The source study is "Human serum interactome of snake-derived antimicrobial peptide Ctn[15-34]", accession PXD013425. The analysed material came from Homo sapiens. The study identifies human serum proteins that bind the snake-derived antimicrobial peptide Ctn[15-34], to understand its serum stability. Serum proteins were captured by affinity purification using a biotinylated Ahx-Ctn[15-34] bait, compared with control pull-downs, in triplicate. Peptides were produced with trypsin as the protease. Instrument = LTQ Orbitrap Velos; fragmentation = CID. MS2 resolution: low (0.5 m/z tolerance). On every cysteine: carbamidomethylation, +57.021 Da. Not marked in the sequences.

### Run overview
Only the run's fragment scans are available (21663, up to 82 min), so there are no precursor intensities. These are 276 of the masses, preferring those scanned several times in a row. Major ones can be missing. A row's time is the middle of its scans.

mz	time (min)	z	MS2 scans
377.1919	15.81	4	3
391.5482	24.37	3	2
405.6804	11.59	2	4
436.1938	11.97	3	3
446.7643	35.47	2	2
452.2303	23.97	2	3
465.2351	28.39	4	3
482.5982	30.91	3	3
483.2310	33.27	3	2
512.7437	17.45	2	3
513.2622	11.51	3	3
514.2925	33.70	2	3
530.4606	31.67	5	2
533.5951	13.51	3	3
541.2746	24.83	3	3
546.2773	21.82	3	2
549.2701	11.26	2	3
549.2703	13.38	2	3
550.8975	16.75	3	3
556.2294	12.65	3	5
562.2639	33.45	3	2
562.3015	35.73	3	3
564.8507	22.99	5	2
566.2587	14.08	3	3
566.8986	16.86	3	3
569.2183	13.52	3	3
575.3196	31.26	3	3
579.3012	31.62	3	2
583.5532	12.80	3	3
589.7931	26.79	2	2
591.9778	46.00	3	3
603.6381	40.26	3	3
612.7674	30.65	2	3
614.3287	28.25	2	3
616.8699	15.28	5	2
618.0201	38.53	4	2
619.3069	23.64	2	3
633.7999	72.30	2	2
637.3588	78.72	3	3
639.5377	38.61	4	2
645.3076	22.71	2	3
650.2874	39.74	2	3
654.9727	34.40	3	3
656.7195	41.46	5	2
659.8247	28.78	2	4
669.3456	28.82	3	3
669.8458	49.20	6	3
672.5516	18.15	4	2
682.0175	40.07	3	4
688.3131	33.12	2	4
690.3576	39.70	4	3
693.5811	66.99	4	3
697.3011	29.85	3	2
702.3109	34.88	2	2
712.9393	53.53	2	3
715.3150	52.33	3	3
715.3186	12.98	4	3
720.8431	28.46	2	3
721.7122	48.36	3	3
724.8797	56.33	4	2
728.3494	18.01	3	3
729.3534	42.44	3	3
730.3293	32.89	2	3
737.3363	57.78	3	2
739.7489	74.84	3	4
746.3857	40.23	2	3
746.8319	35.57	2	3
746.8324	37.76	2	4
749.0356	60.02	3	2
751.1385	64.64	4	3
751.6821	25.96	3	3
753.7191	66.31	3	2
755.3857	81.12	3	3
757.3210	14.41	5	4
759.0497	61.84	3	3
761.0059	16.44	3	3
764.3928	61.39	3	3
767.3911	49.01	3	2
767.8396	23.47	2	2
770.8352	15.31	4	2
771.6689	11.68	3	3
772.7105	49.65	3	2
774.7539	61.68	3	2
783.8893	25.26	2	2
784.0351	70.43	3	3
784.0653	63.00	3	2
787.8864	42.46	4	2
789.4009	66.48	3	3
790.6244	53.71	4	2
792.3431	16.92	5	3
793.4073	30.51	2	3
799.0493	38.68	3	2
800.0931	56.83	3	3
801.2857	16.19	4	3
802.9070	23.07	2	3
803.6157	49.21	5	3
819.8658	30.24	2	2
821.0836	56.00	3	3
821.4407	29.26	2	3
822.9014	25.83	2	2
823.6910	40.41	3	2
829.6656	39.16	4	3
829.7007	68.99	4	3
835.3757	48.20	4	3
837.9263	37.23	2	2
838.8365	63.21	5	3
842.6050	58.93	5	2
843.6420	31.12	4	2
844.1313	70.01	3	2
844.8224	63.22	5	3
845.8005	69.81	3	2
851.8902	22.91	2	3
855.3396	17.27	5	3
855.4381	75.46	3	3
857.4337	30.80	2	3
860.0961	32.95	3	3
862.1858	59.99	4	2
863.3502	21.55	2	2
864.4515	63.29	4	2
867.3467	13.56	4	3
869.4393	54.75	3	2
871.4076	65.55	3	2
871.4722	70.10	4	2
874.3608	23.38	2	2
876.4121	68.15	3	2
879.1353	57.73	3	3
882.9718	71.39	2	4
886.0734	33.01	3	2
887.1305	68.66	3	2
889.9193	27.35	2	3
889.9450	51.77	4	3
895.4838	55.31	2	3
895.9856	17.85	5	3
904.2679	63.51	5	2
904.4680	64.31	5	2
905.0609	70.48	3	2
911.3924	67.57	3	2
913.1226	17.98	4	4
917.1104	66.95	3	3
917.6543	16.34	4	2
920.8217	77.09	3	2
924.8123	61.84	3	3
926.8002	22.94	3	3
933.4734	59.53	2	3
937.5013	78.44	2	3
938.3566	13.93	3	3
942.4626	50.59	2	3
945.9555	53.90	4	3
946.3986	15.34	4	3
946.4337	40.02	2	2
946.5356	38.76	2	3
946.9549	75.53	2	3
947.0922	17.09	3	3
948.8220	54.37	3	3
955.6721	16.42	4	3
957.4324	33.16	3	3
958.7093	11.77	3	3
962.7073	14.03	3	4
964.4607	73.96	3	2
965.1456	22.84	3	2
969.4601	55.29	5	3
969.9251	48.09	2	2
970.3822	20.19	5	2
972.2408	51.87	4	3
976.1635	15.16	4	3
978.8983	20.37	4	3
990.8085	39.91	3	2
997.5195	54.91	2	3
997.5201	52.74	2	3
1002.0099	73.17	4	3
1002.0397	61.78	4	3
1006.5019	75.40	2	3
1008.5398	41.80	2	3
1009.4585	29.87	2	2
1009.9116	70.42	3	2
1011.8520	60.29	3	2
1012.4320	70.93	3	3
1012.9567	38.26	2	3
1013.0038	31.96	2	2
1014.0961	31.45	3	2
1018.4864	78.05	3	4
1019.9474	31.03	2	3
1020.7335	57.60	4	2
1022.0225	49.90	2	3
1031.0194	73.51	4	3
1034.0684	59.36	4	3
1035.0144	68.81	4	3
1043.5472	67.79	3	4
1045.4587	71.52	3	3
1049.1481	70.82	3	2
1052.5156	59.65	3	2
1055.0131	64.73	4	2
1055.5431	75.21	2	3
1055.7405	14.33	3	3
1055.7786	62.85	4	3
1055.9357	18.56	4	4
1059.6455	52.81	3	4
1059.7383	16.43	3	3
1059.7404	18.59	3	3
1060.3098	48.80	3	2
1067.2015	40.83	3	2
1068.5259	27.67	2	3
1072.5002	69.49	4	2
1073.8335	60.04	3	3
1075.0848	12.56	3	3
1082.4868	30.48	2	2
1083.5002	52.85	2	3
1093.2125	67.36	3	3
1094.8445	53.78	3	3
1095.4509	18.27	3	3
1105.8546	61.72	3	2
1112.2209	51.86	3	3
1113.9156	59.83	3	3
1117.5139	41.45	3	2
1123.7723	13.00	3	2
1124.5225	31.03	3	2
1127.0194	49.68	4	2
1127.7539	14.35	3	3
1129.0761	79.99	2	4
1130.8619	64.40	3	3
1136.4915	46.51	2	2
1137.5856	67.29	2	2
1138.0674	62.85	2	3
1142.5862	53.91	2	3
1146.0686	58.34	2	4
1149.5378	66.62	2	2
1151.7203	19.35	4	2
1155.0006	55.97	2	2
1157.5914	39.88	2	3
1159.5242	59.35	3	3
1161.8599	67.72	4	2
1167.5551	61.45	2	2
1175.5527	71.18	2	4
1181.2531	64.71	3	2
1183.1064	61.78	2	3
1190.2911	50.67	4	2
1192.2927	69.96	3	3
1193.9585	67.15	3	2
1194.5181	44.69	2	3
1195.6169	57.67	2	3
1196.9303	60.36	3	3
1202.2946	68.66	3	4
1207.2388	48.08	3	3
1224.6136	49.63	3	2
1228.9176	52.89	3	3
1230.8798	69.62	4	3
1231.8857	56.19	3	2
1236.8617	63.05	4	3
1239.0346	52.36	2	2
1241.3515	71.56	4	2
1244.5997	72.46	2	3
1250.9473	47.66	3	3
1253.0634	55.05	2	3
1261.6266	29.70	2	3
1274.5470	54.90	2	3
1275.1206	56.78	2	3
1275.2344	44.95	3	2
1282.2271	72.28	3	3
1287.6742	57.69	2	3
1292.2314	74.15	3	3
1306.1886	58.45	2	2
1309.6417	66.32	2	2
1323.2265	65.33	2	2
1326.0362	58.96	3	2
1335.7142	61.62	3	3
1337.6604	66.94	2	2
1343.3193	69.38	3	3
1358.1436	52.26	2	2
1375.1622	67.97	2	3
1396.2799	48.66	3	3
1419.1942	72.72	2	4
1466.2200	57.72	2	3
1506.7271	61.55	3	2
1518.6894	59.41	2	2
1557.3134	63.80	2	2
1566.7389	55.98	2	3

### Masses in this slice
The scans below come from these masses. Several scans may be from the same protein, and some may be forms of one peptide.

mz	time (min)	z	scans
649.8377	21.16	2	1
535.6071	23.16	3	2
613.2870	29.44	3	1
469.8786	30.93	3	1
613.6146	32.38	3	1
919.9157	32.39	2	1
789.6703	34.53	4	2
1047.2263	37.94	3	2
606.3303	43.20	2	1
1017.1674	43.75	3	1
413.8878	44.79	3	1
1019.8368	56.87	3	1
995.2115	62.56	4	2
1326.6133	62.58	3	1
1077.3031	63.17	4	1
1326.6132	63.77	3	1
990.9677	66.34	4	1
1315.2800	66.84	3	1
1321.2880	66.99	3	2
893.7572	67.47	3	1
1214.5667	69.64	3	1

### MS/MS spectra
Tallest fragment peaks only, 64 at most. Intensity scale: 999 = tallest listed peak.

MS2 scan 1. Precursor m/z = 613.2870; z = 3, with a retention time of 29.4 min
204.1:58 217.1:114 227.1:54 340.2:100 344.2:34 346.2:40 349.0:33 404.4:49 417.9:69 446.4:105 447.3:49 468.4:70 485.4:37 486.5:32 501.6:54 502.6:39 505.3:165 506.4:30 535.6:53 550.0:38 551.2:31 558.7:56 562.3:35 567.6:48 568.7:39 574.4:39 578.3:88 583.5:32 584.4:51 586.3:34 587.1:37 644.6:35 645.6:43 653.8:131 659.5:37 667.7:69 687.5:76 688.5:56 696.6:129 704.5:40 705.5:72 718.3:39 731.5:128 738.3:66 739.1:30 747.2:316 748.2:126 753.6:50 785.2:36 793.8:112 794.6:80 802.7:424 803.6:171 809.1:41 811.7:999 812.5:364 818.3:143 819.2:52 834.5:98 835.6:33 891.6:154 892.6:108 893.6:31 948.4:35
Call: SEETKENEGFT[Dehydrated]VTAEGK
P(correct): 0.75
Also possible: SEETKENEGFTVT[Dehydrated]AEGK, probability 0.05; anything else, probability 0.20
Localization is not certain.
Fragment matches, assuming the first:
* 204.1 = y2
* 404.4 = y4
* 505.3 = y5
* 834.5 = y8
* 417.9 = y8²⁺
* 891.6 = y9
* 446.4 = y9²⁺
* 696.6 = y13²⁺
* 747.2 = y14²⁺
* 811.7 = y15²⁺
* 217.1 = b2
* 346.2 = b3
* 704.5 = b6
* 753.6 = b14²⁺
* 802.7 = y15-H2O²⁺
* 818.3 = b7 or b15²⁺
* 506.4 = y5 isotope
* 835.6 = y8 isotope
* 892.6 = y9 isotope

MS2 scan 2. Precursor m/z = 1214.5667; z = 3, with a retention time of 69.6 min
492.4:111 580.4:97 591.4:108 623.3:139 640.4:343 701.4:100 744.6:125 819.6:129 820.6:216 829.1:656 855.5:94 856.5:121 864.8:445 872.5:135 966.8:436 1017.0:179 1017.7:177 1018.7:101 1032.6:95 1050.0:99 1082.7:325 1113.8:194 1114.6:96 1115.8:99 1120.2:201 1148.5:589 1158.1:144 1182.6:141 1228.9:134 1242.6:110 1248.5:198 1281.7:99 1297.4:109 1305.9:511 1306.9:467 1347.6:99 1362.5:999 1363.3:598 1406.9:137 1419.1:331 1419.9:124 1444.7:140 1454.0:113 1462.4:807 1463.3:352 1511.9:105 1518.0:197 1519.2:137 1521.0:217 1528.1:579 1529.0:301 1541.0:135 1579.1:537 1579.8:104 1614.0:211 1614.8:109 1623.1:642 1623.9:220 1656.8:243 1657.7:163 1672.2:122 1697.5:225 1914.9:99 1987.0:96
Call: GDQDATMSILDISMMTGFAPDTDDLKQLANGVDR
P(correct): 0.99
Fragment matches:
* 744.6 = y7
* 872.5 = y8
* 1113.8 = y10
* 1228.9 = y11
* 1444.7 = y13
* 1656.8 = y15
* 829.1 = y15²⁺
* 966.8 = y18²⁺
* 1017.0 = y19²⁺
* 1082.7 = y20²⁺
* 1148.5 = y21²⁺
* 1248.5 = y23²⁺
* 1305.9 = y24²⁺
* 1362.5 = y25²⁺
* 1419.1 = y26²⁺
* 1462.4 = y27²⁺
* 1528.1 = y28²⁺
* 1614.0 = y30²⁺
* 1032.6 = b10
* 1347.6 = b13
* 1914.9 = b18
* 1182.6 = y22-H2O²⁺
* 701.4 = b7-H2O
* 1242.6 = b12-H2O
* 864.8 = y16²⁺ or y24-H2O³⁺
* 1114.6 = y10 isotope
* 1657.7 = y15 isotope

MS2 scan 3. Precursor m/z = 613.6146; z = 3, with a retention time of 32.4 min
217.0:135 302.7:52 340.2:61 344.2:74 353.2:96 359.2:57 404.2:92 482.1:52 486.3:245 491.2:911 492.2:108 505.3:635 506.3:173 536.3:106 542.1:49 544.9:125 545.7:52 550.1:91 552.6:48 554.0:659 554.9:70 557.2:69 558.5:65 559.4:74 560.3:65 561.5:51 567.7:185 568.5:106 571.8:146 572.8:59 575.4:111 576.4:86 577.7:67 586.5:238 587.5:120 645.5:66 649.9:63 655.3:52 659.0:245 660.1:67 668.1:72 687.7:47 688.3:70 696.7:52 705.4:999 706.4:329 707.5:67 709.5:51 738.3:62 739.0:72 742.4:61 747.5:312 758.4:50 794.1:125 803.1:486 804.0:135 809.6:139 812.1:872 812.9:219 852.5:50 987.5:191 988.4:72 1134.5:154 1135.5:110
Call: SEETKEN[Ammonia-loss]EGFTVTAEGK
P(correct): 0.70
Also possible: anything else, probability 0.30
Fragment matches:
* 404.2 = y4
* 505.3 = y5
* 302.7 = y6²⁺
* 705.4 = y7
* 852.5 = y8
* 747.5 = y14²⁺
* 812.1 = y15²⁺
* 217.0 = b2
* 575.4 = b5
* 987.5 = b9
* 1134.5 = b10
* 567.7 = b10²⁺
* 668.1 = b12²⁺
* 803.1 = y15-H2O²⁺
* 659.0 = b12-H2O²⁺
* 809.6 = b15-H2O²⁺
* 506.3 = y5 isotope
* 706.4 = y7 isotope
* 988.4 = b9 isotope

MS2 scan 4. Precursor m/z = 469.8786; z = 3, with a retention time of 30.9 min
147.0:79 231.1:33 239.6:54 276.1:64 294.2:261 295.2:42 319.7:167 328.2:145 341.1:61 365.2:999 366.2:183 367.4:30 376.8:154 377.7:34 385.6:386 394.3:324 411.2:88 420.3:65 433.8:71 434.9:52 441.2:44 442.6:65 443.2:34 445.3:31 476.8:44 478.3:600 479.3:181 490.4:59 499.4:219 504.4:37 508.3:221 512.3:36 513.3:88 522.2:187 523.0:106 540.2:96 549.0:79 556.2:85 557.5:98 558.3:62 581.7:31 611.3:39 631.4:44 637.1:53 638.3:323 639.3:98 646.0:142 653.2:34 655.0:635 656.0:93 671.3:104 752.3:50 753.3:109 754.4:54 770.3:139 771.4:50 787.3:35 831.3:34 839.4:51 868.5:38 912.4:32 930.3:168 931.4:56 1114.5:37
Call: VSHSEDDCLAFK
P(correct): 0.99
Fragment matches:
* 147.0 = y1
* 294.2 = y2
* 365.2 = y3
* 478.3 = y4
* 239.6 = y4²⁺
* 638.3 = y5
* 753.3 = y6
* 868.5 = y7
* 499.4 = y8²⁺
* 611.3 = y10²⁺
* 655.0 = y11²⁺
* 411.2 = b4
* 540.2 = b5
* 328.2 = b6²⁺
* 770.3 = b7
* 385.6 = b7²⁺
* 930.3 = b8
* 1114.5 = b10
* 557.5 = b10²⁺
* 631.4 = b11²⁺
* 276.1 = y2-H2O
* 646.0 = y11-H2O²⁺
* 752.3 = b7-H2O
* 912.4 = b8-H2O
* 513.3 = b9-H2O²⁺
* 522.2 = b9²⁺ or b5-H2O
* 366.2 = y3 isotope
* 479.3 = y4 isotope
* 639.3 = y5 isotope
* 754.4 = y6 isotope
* 771.4 = b7 isotope
* 931.4 = b8 isotope

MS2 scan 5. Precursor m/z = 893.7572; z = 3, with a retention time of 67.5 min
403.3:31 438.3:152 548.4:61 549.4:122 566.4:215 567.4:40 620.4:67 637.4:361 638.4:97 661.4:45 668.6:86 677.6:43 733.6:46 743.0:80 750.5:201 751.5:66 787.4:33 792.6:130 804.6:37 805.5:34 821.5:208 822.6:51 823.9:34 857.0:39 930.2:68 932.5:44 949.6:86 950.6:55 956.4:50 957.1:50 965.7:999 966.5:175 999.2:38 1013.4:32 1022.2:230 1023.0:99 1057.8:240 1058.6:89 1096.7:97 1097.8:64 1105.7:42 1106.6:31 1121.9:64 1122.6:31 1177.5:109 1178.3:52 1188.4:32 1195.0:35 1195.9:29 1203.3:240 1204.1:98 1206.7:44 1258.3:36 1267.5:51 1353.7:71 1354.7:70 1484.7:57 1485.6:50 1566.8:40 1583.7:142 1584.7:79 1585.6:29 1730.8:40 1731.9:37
Call: YYGGGYGSTQATFMVFQALAQYQK
P(correct): 0.99
Fragment matches:
* 438.3 = y3
* 566.4 = y4
* 637.4 = y5
* 750.5 = y6
* 821.5 = y7
* 949.6 = y8
* 1096.7 = y9
* 1177.5 = y22²⁺
* 661.4 = b6
* 1105.7 = b11
* 1206.7 = b12
* 1353.7 = b13
* 1484.7 = b14
* 743.0 = b14²⁺
* 1583.7 = b15
* 792.6 = b15²⁺
* 1730.8 = b16
* 965.7 = b18²⁺
* 1022.2 = b19²⁺
* 1057.8 = b20²⁺
* 1203.3 = b22²⁺
* 548.4 = y4-H2O
* 620.4 = y5-NH3
* 932.5 = y8-NH3
* 787.4 = b8-H2O
* 668.6 = b13-H2O²⁺
* 857.0 = b16-H2O²⁺
* 1258.3 = b23-H2O²⁺
* 567.4 = y4 isotope
* 638.4 = y5 isotope
* 751.5 = y6 isotope
* 822.6 = y7 isotope
* 950.6 = y8 isotope
* 1097.8 = y9 isotope
* 1106.6 = b11 isotope
* 1354.7 = b13 isotope
* 1485.6 = b14 isotope
* 1584.7 = b15 isotope
* 1731.9 = b16 isotope

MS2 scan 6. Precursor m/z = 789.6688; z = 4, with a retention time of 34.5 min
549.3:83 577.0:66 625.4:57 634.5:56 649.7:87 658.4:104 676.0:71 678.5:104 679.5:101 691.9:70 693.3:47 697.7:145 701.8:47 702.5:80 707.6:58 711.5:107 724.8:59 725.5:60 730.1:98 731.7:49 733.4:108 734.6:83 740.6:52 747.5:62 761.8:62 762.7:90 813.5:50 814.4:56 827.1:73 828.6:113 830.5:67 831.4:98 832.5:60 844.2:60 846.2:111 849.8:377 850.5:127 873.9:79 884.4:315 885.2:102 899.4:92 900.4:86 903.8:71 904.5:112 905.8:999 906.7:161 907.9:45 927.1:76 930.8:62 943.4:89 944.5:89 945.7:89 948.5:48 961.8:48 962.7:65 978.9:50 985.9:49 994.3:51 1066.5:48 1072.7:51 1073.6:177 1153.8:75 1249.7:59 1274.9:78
Call: VTIKPAPETEKRPQDAKNTM[Oxidation]ILEICTR
P(correct): 0.99
Fragment matches:
* 549.3 = y4
* 678.5 = y5
* 904.5 = y7
* 733.4 = y12²⁺
* 849.8 = y21³⁺
* 905.8 = y23³⁺
* 707.6 = b7
* 1066.5 = b10
* 945.7 = b17²⁺
* 702.5 = b19³⁺
* 697.7 = y17³⁺ or y11²⁺
* 846.2 = b15²⁺ or y14-H2O²⁺

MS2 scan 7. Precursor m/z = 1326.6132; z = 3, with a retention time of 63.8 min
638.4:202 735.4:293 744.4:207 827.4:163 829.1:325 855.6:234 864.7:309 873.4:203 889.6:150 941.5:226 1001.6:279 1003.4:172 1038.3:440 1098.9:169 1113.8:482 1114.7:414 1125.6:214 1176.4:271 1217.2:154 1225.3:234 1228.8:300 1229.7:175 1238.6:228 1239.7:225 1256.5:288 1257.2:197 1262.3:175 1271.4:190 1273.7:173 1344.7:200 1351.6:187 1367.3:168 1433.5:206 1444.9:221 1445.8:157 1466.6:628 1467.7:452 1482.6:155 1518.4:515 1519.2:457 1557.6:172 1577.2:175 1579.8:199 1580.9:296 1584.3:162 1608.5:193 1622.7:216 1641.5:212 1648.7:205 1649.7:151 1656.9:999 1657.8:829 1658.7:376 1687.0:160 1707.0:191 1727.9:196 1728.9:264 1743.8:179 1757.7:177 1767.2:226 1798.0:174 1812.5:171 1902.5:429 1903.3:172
Call: YRGDQDATMSILDISMM[Oxidation]TGFAPDTDDLKQLAN[Deamidated]GVDR
P(correct): 0.55
Also possible: YRGDQDATMSILDISMM[Oxidation]TGFAPDTDDLKQ[Deamidated]LANGVDR, probability 0.25; YRGDQDATMSILDISM[Oxidation]MTGFAPDTDDLKQ[Deamidated]LANGVDR, probability 0.20
Localization is not certain.
Fragment matches, assuming the first:
* 873.4 = y8
* 1001.6 = y9
* 1114.7 = y10
* 1229.7 = y11
* 1344.7 = y12
* 1445.8 = y13
* 1657.8 = y15
* 1728.9 = y16
* 1256.5 = y23²⁺
* 1622.7 = y30²⁺
* 1743.8 = y32²⁺
* 735.4 = b6
* 1038.3 = b9
* 1238.6 = b11
* 1351.6 = b12
* 1466.6 = b13
* 1579.8 = b14
* 1798.0 = b16
* 1767.2 = b32²⁺
* 1902.5 = b35²⁺
* 1648.7 = b15-H2O
* 1125.6 = b10 or b20²⁺
* 1467.7 = b13 isotope
* 1649.7 = b15-H2O isotope
* 1658.7 = y15 isotope

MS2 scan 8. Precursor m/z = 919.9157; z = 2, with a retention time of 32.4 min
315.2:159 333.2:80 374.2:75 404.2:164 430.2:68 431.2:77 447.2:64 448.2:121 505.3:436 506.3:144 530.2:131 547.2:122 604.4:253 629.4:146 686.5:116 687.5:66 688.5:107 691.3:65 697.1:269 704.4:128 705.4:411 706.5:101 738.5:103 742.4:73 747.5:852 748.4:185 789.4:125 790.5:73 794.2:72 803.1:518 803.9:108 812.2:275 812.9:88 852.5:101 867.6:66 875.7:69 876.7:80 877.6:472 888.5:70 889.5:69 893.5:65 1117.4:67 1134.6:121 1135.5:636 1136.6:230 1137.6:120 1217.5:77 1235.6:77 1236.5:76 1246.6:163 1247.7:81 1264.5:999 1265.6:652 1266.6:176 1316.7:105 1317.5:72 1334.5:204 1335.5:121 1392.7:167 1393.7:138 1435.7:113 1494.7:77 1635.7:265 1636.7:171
Call: SEETKEN[Ammonia-loss]EGFTVTAEGK
P(correct): 0.70
Also possible: anything else, probability 0.30
Fragment matches:
* 333.2 = y3
* 404.2 = y4
* 505.3 = y5
* 604.4 = y6
* 705.4 = y7
* 852.5 = y8
* 1135.5 = y11
* 1264.5 = y12
* 1392.7 = y13
* 697.1 = y13²⁺
* 747.5 = y14²⁺
* 812.2 = y15²⁺
* 876.7 = y16²⁺
* 447.2 = b4
* 704.4 = b6
* 1134.6 = b10
* 1235.6 = b11
* 1334.5 = b12
* 1435.7 = b13
* 1635.7 = b15
* 315.2 = y3-H2O
* 1246.6 = y12-H2O
* 738.5 = y14-H2O²⁺
* 803.1 = y15-H2O²⁺
* 867.6 = y16-H2O²⁺
* 430.2 = b4-NH3
* 1217.5 = b11-H2O
* 1316.7 = b12-H2O
* 547.2 = a5
* 506.3 = y5 isotope
* 706.5 = y7 isotope
* 1136.6 = y11 isotope
* 1247.7 = y12-H2O isotope
* 1265.6 = y12 isotope
* 1335.5 = b12 isotope
* 1393.7 = y13 isotope
* 1636.7 = b15 isotope

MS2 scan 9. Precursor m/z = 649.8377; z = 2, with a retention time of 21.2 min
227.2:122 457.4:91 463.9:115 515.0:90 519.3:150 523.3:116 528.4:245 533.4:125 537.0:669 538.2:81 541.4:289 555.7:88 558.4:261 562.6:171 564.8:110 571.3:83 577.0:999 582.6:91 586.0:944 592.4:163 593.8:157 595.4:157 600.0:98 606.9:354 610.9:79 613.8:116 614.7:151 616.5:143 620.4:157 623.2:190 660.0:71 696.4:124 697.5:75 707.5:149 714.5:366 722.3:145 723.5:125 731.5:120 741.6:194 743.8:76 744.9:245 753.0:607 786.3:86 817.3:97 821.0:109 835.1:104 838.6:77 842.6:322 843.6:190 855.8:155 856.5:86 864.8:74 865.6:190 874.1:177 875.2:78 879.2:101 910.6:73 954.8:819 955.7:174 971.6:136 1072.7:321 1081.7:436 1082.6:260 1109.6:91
Call: PETEKRPQDAK
P(correct): 0.99
Fragment matches:
* 558.4 = y5
* 714.5 = y6
* 842.6 = y7
* 971.6 = y8
* 1072.7 = y9
* 537.0 = y9²⁺
* 227.2 = b2
* 457.4 = b4
* 741.6 = b6
* 838.6 = b7
* 1081.7 = b9
* 577.0 = b10²⁺
* 541.4 = y5-NH3 or b9²⁺
* 843.6 = y7 isotope
* 1082.6 = b9 isotope

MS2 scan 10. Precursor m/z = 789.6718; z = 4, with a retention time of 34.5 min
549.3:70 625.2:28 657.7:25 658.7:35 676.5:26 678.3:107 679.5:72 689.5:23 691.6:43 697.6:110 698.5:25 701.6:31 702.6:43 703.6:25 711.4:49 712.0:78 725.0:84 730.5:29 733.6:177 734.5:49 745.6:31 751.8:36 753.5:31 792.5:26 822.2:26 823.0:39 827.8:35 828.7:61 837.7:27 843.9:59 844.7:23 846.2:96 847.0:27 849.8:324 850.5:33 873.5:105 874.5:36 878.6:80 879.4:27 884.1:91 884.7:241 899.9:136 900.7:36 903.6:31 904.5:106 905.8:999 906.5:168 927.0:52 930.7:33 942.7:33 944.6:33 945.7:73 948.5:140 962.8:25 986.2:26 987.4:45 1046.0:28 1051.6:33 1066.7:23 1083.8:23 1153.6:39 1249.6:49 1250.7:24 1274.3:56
The same precursor as scan 6 and at about the same time. Shared peaks include that scan's b10, y4, y5, y7, y12²⁺, y21³⁺ and y23³⁺.
Call: VTIKPAPETEKRPQDAKNTM[Oxidation]ILEICTR
P(correct): 0.99
Fragment matches:
* 549.3 = y4
* 678.3 = y5
* 904.5 = y7
* 1051.6 = y8
* 733.6 = y12²⁺
* 903.6 = y15²⁺
* 697.6 = y17³⁺
* 849.8 = y21³⁺
* 905.8 = y23³⁺
* 948.5 = y24³⁺
* 1066.7 = b10
* 846.2 = b15²⁺ or y14-H2O²⁺

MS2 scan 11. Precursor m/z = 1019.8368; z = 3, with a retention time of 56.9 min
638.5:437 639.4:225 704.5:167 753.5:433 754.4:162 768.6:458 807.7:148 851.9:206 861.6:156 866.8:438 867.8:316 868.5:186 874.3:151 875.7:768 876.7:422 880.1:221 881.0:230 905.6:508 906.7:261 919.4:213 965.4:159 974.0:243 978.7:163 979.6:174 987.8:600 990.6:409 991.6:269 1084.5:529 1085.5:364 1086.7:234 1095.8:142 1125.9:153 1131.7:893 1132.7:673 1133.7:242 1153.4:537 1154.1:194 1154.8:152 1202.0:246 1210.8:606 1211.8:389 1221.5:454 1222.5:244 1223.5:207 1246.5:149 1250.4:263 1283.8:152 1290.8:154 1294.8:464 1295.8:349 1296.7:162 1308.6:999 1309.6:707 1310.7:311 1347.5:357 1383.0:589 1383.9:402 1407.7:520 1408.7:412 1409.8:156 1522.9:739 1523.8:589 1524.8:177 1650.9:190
Against scan 4, the neutral mass is about 1649.87 Da heavier. Recurring here: scan 4's y5 and y6. Moved by the same mass, divided by the ion's charge: scan 4's b6²⁺ to 1153.4 (b20²⁺ here), b7²⁺ to 1210.8 (b21²⁺ here).
Call: AFSDRNTLIIYLDKVSHSEDDCLAFK
P(correct): 0.99
Fragment matches:
* 638.5 = y5
* 753.5 = y6
* 1084.5 = y9
* 1221.5 = y10
* 1308.6 = y11
* 1407.7 = y12
* 768.6 = y13²⁺
* 880.1 = y22³⁺
* 905.6 = b8
* 1131.7 = b10
* 1294.8 = b11
* 1522.9 = b13
* 875.7 = b15²⁺
* 919.4 = b16²⁺
* 987.8 = b17²⁺
* 1095.8 = b19²⁺
* 1153.4 = b20²⁺
* 1210.8 = b21²⁺
* 807.7 = b21³⁺
* 1290.8 = b22²⁺
* 1347.5 = b23²⁺
* 1383.0 = b24²⁺
* 978.7 = b17-H2O²⁺
* 1202.0 = b21-H2O²⁺
* 704.5 = b12²⁺ or y12²⁺
* 1650.9 = y14 or b14
* 639.4 = y5 isotope
* 754.4 = y6 isotope
* 906.7 = b8 isotope
* 1085.5 = y9 isotope
* 1132.7 = b10 isotope
* 1222.5 = y10 isotope
* 1295.8 = b11 isotope
* 1309.6 = y11 isotope
* 1408.7 = y12 isotope
* 1523.8 = b13 isotope

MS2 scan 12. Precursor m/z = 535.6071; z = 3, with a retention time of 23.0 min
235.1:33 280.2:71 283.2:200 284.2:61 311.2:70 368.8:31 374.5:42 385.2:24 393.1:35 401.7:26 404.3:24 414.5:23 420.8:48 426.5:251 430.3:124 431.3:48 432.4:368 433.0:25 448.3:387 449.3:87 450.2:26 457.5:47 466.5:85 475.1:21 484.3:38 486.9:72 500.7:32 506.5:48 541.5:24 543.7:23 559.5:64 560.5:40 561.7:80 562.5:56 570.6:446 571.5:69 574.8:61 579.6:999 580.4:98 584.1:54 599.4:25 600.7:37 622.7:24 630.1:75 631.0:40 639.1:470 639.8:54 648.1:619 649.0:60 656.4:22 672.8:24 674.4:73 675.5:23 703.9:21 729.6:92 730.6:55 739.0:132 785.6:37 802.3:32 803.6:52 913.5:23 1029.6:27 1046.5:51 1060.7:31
Call: FYHPEKEDGKLNK
P(correct): 0.99
Fragment matches:
* 559.5 = y5
* 803.6 = y7
* 1060.7 = y9
* 579.6 = y10²⁺
* 648.1 = y11²⁺
* 432.4 = y11³⁺
* 729.6 = y12²⁺
* 311.2 = b2
* 448.3 = b3
* 401.7 = b6²⁺
* 1046.5 = b8
* 570.6 = y10-H2O²⁺
* 639.1 = y11-H2O²⁺
* 430.3 = b3-H2O
* 283.2 = a2
* 466.5 = y8²⁺ or b7²⁺
* 431.3 = b3-H2O isotope
* 449.3 = b3 isotope

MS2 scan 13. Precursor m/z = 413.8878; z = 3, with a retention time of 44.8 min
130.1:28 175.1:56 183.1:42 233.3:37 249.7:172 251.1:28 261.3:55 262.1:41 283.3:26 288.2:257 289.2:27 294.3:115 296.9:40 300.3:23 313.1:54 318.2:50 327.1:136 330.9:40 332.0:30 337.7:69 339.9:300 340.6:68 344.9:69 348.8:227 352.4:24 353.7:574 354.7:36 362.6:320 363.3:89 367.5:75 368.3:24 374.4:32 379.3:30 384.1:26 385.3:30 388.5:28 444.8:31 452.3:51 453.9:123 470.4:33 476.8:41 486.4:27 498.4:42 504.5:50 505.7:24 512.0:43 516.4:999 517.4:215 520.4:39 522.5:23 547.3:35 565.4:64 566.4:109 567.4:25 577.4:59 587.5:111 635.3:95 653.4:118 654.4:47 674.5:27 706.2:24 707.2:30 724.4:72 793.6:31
Call: IHWESAS[Formyl]LLR
P(correct): 0.85
Also possible: anything else, probability 0.15
Fragment matches:
* 175.1 = y1
* 288.2 = y2
* 516.4 = y4
* 587.5 = y5
* 294.3 = y5²⁺
* 674.5 = y6
* 337.7 = y6²⁺
* 251.1 = b2
* 566.4 = b4
* 653.4 = b5
* 327.1 = b5²⁺
* 724.4 = b6
* 362.6 = b6²⁺
* 476.8 = b8²⁺
* 498.4 = y4-H2O
* 635.3 = b5-H2O
* 353.7 = b6-H2O²⁺
* 517.4 = y4 isotope
* 567.4 = b4 isotope
* 654.4 = b5 isotope

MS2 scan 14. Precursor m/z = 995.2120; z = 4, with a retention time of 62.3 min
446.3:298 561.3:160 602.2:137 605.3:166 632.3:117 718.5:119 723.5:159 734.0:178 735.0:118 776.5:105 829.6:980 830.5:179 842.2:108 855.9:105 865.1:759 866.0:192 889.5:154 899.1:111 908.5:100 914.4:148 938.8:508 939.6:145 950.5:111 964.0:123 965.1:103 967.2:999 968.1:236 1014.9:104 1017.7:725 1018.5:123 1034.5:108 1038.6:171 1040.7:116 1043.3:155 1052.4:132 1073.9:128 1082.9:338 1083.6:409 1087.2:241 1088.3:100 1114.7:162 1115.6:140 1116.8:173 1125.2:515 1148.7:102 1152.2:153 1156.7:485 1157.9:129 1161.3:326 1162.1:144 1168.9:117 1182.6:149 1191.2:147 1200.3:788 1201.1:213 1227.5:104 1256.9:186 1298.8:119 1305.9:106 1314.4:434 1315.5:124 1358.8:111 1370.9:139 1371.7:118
Call: YRGDQDATMSILDISM[Oxidation]MTGFAPDTDDLKQLAN[Deamidated]GVDR
P(correct): 0.60
Also possible: YRGDQDATMSILDISMM[Oxidation]TGFAPDTDDLKQLAN[Deamidated]GVDR, probability 0.30; YRGDQDATM[Oxidation]SILDISMMTGFAPDTDDLKQLAN[Deamidated]GVDR, probability 0.05
Localization is not certain.
Fragment matches, assuming the first:
* 446.3 = y4
* 561.3 = y5
* 632.3 = y6
* 1114.7 = y10
* 723.5 = y13²⁺
* 829.6 = y15²⁺
* 865.1 = y16²⁺
* 938.8 = y17²⁺
* 967.2 = y18²⁺
* 1017.7 = y19²⁺
* 1082.9 = y20²⁺
* 1156.7 = y21²⁺
* 1200.3 = y22²⁺
* 1256.9 = y23²⁺
* 1314.4 = y24²⁺
* 1370.9 = y25²⁺
* 914.4 = y25³⁺
* 734.0 = b13²⁺
* 1161.3 = b21²⁺
* 1152.2 = b21-H2O²⁺
* 1115.6 = y10 isotope

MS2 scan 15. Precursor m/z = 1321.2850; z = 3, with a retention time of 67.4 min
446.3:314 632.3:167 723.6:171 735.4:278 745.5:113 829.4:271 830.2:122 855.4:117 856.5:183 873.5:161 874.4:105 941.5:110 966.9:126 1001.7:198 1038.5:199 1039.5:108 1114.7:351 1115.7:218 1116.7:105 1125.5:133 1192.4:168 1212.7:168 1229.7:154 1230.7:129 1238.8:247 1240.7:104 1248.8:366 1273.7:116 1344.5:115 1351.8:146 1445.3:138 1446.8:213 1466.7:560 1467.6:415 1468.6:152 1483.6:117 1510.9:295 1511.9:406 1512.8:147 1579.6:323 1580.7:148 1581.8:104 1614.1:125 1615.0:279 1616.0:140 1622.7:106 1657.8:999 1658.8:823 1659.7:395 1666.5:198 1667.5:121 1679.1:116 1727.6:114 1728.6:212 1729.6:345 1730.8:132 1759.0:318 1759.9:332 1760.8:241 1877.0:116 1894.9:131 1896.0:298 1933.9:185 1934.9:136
Compared with scan 2, the neutral mass is about 320.15 Da heavier. Recurring here: that scan's y15²⁺, y18²⁺, y23²⁺ and y30²⁺.
Call: YRGDQDATMSILDISMMTGFAPDTDDLKQLAN[Deamidated]GVDR
P(correct): 0.98
Fragment matches:
* 446.3 = y4
* 632.3 = y6
* 745.5 = y7
* 873.5 = y8
* 1001.7 = y9
* 1114.7 = y10
* 1229.7 = y11
* 1344.5 = y12
* 723.6 = y13²⁺
* 1657.8 = y15
* 829.4 = y15²⁺
* 1728.6 = y16
* 966.9 = y18²⁺
* 1192.4 = y22²⁺
* 1248.8 = y23²⁺
* 1614.1 = y30²⁺
* 735.4 = b6
* 1038.5 = b9
* 1125.5 = b10
* 1238.8 = b11
* 1351.8 = b12
* 1466.7 = b13
* 1579.6 = b14
* 1759.0 = b32²⁺
* 855.4 = y8-H2O
* 856.5 = y8-NH3
* 1212.7 = y11-NH3
* 874.4 = y8 isotope
* 1039.5 = b9 isotope
* 1115.7 = y10 isotope
* 1230.7 = y11 isotope
* 1467.6 = b13 isotope
* 1580.7 = b14 isotope
* 1658.8 = y15 isotope

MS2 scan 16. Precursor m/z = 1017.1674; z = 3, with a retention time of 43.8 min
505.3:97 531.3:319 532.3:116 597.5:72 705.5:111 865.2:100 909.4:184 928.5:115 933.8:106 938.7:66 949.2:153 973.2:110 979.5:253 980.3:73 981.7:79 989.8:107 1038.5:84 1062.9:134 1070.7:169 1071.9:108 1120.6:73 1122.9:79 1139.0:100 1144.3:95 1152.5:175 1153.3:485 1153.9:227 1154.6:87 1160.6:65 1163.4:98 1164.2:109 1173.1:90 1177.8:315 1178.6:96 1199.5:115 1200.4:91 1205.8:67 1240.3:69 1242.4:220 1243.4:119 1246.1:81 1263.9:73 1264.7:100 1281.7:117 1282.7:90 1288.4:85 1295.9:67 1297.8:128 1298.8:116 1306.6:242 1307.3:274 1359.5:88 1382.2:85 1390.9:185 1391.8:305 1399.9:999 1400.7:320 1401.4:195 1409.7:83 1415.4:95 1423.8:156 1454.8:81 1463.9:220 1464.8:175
Call: IHWESASLLRSEETKENEGFTVTAEGK isolated at M+1
P(correct): 0.75
Also possible: anything else, probability 0.25
Fragment matches:
* 505.3 = y5
* 909.4 = y9
* 1038.5 = y10
* 1152.5 = y11
* 1281.7 = y12
* 928.5 = y17²⁺
* 1062.9 = y19²⁺
* 1242.4 = y23²⁺
* 1306.6 = y24²⁺
* 1399.9 = y25²⁺
* 979.5 = y26³⁺
* 597.5 = b10²⁺
* 1070.7 = b18²⁺
* 1391.8 = b12-H2O
* 705.5 = y7 or y13²⁺
* 949.2 = b16²⁺ or b25³⁺
* 1163.4 = y21²⁺ or b20-H2O²⁺
* 1409.7 = b12 or y13
* 1282.7 = y12 isotope

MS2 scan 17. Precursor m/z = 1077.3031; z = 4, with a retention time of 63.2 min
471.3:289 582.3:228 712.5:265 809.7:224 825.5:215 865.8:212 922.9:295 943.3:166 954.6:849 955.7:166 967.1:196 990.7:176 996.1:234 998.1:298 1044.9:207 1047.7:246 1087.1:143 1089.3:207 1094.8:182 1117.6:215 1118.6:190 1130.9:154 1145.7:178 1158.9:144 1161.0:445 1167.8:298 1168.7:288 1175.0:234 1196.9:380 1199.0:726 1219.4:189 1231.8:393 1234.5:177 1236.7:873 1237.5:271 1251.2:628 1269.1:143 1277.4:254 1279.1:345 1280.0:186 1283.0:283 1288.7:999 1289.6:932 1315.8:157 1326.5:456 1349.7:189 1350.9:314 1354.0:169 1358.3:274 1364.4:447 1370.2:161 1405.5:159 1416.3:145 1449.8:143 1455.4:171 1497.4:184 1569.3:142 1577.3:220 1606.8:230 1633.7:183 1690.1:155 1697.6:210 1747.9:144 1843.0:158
Call: NTLIIYLDKVSHSEDDCLAFKVHQYFN[Deamidated]VELIQPGAVK isolated at M+1
P(correct): 0.80
Also possible: anything else, probability 0.20
Fragment matches:
* 471.3 = y5
* 712.5 = y7
* 825.5 = y8
* 954.6 = y9
* 1315.8 = y12
* 1606.8 = y14
* 1843.0 = y16
* 1231.8 = y21²⁺
* 1196.9 = y31³⁺
* 1251.2 = y32³⁺
* 1326.5 = y34³⁺
* 1364.4 = y35³⁺
* 1094.8 = b19²⁺
* 943.3 = b24³⁺
* 1569.3 = b26²⁺
* 1161.0 = b29³⁺
* 1199.0 = b30³⁺
* 1236.7 = b31³⁺
* 1279.1 = b32³⁺
* 582.3 = y6-NH3
* 1145.7 = a10
* 1288.7 = y33³⁺ or y22²⁺
* 955.7 = y9 isotope

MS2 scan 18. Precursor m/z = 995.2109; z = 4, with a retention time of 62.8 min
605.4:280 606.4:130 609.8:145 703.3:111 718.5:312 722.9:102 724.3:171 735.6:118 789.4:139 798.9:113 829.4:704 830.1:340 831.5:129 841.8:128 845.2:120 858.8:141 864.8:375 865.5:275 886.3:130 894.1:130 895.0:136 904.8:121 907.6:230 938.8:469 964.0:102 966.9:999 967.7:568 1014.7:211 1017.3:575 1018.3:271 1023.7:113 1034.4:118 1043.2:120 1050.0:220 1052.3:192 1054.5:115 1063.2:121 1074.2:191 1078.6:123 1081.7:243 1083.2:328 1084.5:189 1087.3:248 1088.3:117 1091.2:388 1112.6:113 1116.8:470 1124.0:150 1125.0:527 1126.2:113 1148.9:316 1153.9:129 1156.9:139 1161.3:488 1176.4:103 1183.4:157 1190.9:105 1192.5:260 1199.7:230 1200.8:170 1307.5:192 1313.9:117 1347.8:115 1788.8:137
Call: YRGDQDATMSILDISM[Oxidation]MTGFAPDTDDLKQLAN[Deamidated]GVDR
P(correct): 0.50
Also possible: YRGDQDATM[Oxidation]SILDISMMTGFAPDTDDLKQ[Deamidated]LANGVDR, probability 0.30; YRGDQDATMSILDISM[Oxidation]MTGFAPDTDDLKQ[Deamidated]LANGVDR, probability 0.05; anything else, probability 0.15
Localization is not certain.
Fragment matches, assuming the first:
* 829.4 = y15²⁺
* 938.8 = y17²⁺
* 966.9 = y18²⁺
* 1017.3 = y19²⁺
* 1083.2 = y20²⁺
* 1023.7 = b18²⁺
* 1161.3 = b21²⁺
* 1074.2 = y20-H2O²⁺
* 789.4 = b7-NH3
* 1043.2 = b19-H2O²⁺
* 907.6 = b16²⁺ or b8
* 1052.3 = b19²⁺ or y29-H2O³⁺
* 1156.9 = y21²⁺ or y32-H2O³⁺

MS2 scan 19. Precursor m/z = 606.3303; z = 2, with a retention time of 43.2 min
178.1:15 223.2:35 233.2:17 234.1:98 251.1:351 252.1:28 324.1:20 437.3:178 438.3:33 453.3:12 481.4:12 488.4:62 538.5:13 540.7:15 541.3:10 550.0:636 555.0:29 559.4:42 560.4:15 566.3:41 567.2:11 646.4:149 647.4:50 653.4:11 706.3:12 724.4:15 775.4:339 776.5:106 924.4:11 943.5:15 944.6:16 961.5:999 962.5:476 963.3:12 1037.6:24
Against scan 13, this peptide measures about 28.00 Da lighter. Recurring here: scan 13's b2, b4 and b6. Moved by the same mass: that scan's y4 to 488.4, y5 to 559.4, y6 to 646.4.
Call: IHWESASLLR
P(correct): 0.99
Fragment matches:
* 488.4 = y4
* 559.4 = y5
* 646.4 = y6
* 775.4 = y7
* 961.5 = y8
* 550.0 = y9²⁺
* 251.1 = b2
* 437.3 = b3
* 566.3 = b4
* 724.4 = b6
* 1037.6 = b9
* 541.3 = y5-H2O
* 943.5 = y8-H2O
* 233.2 = b2-H2O
* 234.1 = b2-NH3
* 706.3 = b6-H2O
* 223.2 = a2
* 438.3 = b3 isotope
* 560.4 = y5 isotope
* 567.2 = b4 isotope
* 647.4 = y6 isotope
* 776.5 = y7 isotope
* 962.5 = y8 isotope

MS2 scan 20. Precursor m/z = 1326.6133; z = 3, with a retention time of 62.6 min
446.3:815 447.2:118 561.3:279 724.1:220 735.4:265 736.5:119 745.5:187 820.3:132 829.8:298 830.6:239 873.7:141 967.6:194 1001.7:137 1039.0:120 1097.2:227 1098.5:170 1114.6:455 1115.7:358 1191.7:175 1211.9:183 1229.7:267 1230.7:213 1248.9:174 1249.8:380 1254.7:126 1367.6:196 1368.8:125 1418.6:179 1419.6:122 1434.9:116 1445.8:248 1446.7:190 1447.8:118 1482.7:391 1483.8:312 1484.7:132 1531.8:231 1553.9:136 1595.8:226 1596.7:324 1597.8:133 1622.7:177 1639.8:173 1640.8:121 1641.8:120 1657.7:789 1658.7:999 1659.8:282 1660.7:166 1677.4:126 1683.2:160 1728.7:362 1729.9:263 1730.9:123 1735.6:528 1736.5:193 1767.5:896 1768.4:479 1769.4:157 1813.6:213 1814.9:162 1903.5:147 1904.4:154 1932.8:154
Against scan 15, this peptide measures about 15.98 Da heavier. Shared peaks include that scan's y4, y7, y9, y10, y11, y15, y16 and y23²⁺. Shifted by that mass: scan 15's b11 to 1254.7, b12 to 1367.6, b13 to 1482.7, b14 to 1595.8.
Call: YRGDQDATM[Oxidation]SILDISMMTGFAPDTDDLKQLAN[Deamidated]GVDR
P(correct): 0.90
Fragment matches:
* 446.3 = y4
* 561.3 = y5
* 745.5 = y7
* 1001.7 = y9
* 1114.6 = y10
* 1229.7 = y11
* 1445.8 = y13
* 1657.7 = y15
* 1728.7 = y16
* 1932.8 = y18
* 1248.9 = y23²⁺
* 1622.7 = y30²⁺
* 735.4 = b6
* 1254.7 = b11
* 1367.6 = b12
* 1482.7 = b13
* 1595.8 = b14
* 1639.8 = y15-H2O
* 447.2 = y4 isotope
* 736.5 = b6 isotope
* 1115.7 = y10 isotope
* 1230.7 = y11 isotope
* 1368.8 = b12 isotope
* 1446.7 = y13 isotope
* 1483.8 = b13 isotope
* 1658.7 = y15 isotope
* 1729.9 = y16 isotope

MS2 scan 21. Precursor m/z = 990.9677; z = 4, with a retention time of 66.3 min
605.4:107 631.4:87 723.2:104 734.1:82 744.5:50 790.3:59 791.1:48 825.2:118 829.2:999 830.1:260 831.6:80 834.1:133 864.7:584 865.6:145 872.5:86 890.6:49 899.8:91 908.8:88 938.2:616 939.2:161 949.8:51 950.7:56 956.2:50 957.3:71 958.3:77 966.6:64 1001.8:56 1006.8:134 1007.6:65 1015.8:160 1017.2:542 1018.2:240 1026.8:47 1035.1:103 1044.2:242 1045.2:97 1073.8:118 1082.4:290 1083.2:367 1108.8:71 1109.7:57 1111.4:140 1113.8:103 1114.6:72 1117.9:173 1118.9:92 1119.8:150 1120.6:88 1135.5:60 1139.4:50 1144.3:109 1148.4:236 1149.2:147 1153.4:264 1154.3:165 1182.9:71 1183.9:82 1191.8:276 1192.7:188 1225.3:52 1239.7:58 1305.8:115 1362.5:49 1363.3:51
Against scan 15, this peptide measures about 0.99 Da lighter. Recurring here: that scan's y13²⁺, y15²⁺ and y18²⁺.
Call: YRGDQDATMSILDISMMTGFAPDTDDLKQLANGVDR
P(correct): 0.90
Fragment matches:
* 631.4 = y6
* 744.5 = y7
* 872.5 = y8
* 1113.8 = y10
* 723.2 = y13²⁺
* 829.2 = y15²⁺
* 864.7 = y16²⁺
* 938.2 = y17²⁺
* 966.6 = y18²⁺
* 1017.2 = y19²⁺
* 1148.4 = y21²⁺
* 1305.8 = y24²⁺
* 1362.5 = y25²⁺
* 908.8 = y25³⁺
* 734.1 = b13²⁺
* 834.1 = b15²⁺
* 1015.8 = b18²⁺
* 1044.2 = b19²⁺
* 1117.9 = b20²⁺
* 1153.4 = b21²⁺
* 1035.1 = b19-H2O²⁺
* 1191.8 = y22²⁺ or b33³⁺
* 1114.6 = y10 isotope

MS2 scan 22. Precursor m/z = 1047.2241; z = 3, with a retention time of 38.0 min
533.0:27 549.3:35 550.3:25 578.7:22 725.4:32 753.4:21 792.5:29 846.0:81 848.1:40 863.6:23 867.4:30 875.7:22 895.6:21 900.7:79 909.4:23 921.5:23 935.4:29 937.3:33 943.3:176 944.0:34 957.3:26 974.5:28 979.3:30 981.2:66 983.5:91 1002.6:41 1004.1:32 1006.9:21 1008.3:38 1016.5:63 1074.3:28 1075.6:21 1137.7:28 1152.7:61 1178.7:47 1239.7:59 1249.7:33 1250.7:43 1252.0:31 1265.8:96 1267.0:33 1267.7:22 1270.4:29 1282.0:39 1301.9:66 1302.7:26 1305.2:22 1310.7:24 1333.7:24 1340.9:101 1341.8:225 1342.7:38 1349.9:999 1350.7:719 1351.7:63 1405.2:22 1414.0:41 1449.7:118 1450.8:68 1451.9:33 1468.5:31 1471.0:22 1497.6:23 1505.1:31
Against scan 10, the neutral mass is about 16.01 Da lighter. The peaks in common include scan 10's y4. Moved by the same mass, divided by the ion's charge: that scan's y15²⁺ to 895.6, y24³⁺ to 943.3.
Call: VTIKPAPETEKRPQDAKNTMILEICTR
P(correct): 0.90
Fragment matches:
* 549.3 = y4
* 1250.7 = y10
* 1449.7 = y12
* 895.6 = y15²⁺
* 1152.7 = y19²⁺
* 1265.8 = y21²⁺
* 1349.9 = y23²⁺
* 943.3 = y24³⁺
* 846.0 = b15²⁺
* 1002.6 = b18²⁺
* 1340.9 = y23-H2O²⁺
* 1333.7 = b12-NH3
* 983.5 = b26-H2O³⁺ or b26-NH3³⁺
* 1450.8 = y12 isotope

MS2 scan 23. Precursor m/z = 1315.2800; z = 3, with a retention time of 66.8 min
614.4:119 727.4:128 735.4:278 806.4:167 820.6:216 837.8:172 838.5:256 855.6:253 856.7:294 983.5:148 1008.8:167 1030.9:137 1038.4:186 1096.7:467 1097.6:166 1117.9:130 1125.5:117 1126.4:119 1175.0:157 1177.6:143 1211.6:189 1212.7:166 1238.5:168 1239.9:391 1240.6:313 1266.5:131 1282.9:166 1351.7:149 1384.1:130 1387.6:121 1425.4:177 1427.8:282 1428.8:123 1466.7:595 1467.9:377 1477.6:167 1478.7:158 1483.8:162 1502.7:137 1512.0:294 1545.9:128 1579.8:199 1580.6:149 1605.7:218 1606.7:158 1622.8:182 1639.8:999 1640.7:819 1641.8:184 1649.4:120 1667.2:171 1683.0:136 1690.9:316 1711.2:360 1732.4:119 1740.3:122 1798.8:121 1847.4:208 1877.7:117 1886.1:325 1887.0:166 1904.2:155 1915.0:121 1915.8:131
Against scan 21, the neutral mass is about 17.02 Da lighter. Recurring here: scan 21's b20²⁺. Moved by the same mass, divided by the ion's charge: scan 21's y6 to 614.4, y7 to 727.4, y8 to 855.6, y10 to 1096.7, y15²⁺ to 820.6.
Call: YRGDQDATMSILDISMMTGFAPDTDDLKQLAN[Ammonia-loss]GVDR
P(correct): 0.65
Also possible: anything else, probability 0.35
Fragment matches:
* 614.4 = y6
* 727.4 = y7
* 855.6 = y8
* 983.5 = y9
* 1096.7 = y10
* 1211.6 = y11
* 1427.8 = y13
* 1639.8 = y15
* 820.6 = y15²⁺
* 1915.0 = y18
* 1008.8 = y19²⁺
* 1239.9 = y23²⁺
* 1605.7 = y30²⁺
* 735.4 = b6
* 806.4 = b7
* 1038.4 = b9
* 1125.5 = b10
* 1238.5 = b11
* 1351.7 = b12
* 1466.7 = b13
* 1579.8 = b14
* 1117.9 = b20²⁺
* 1622.8 = y15-NH3
* 1212.7 = y11 isotope
* 1428.8 = y13 isotope
* 1467.9 = b13 isotope
* 1580.6 = b14 isotope
* 1640.7 = y15 isotope

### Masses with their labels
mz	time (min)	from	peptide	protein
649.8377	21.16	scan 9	PETEKRPQDAK	C3
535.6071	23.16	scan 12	FYHPEKEDGKLNK	C3
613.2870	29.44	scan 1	SEETKENEGFT[Dehydrated]VTAEGK (site uncertain)	C3
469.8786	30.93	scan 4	VSHSEDDCLAFK	C3
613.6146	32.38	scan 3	SEETKEN[Ammonia-loss]EGFTVTAEGK (uncertain)	C3, if the peptide is right
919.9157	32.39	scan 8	SEETKEN[Ammonia-loss]EGFTVTAEGK (uncertain)	C3, if the peptide is right
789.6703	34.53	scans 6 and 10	VTIKPAPETEKRPQDAKNTM[Oxidation]ILEICTR	C3
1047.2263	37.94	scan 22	VTIKPAPETEKRPQDAKNTMILEICTR	C3
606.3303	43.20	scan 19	IHWESASLLR	C3
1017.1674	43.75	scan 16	IHWESASLLRSEETKENEGFTVTAEGK isolated at M+1 (uncertain)	C3, if the peptide is right
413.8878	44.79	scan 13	IHWESAS[Formyl]LLR	C3
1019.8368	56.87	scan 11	AFSDRNTLIIYLDKVSHSEDDCLAFK	C3
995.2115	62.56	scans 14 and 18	YRGDQDATMSILDISM[Oxidation]MTGFAPDTDDLKQLAN[Deamidated]GVDR (site uncertain)	C3
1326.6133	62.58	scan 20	YRGDQDATM[Oxidation]SILDISMMTGFAPDTDDLKQLAN[Deamidated]GVDR	C3
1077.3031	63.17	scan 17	NTLIIYLDKVSHSEDDCLAFKVHQYFN[Deamidated]VELIQPGAVK isolated at M+1 (uncertain)	C3, if the peptide is right
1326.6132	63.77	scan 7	YRGDQDATMSILDISMM[Oxidation]TGFAPDTDDLKQLAN[Deamidated]GVDR (site uncertain)	C3
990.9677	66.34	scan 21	YRGDQDATMSILDISMMTGFAPDTDDLKQLANGVDR	C3
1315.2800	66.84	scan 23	YRGDQDATMSILDISMMTGFAPDTDDLKQLAN[Ammonia-loss]GVDR (uncertain)	C3, if the peptide is right
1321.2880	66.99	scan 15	YRGDQDATMSILDISMMTGFAPDTDDLKQLAN[Deamidated]GVDR	C3
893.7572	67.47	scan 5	YYGGGYGSTQATFMVFQALAQYQK	C3
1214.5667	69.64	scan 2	GDQDATMSILDISMMTGFAPDTDDLKQLANGVDR	C3

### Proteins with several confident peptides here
- Scans 1, 2, 4, 5, 6, 7, 9, 10, 11, 12, 13, 14, 15, 19, 20, 21 and 22: 10 peptides of Complement C3 (C3, P01024). These scans cover residues 1261-1284, 1311-1337, 1365-1427, 1437-1462 and 1492-1504 of its 1663 residues. Scans 3, 8, 16, 17, 18 and 23 may belong here too.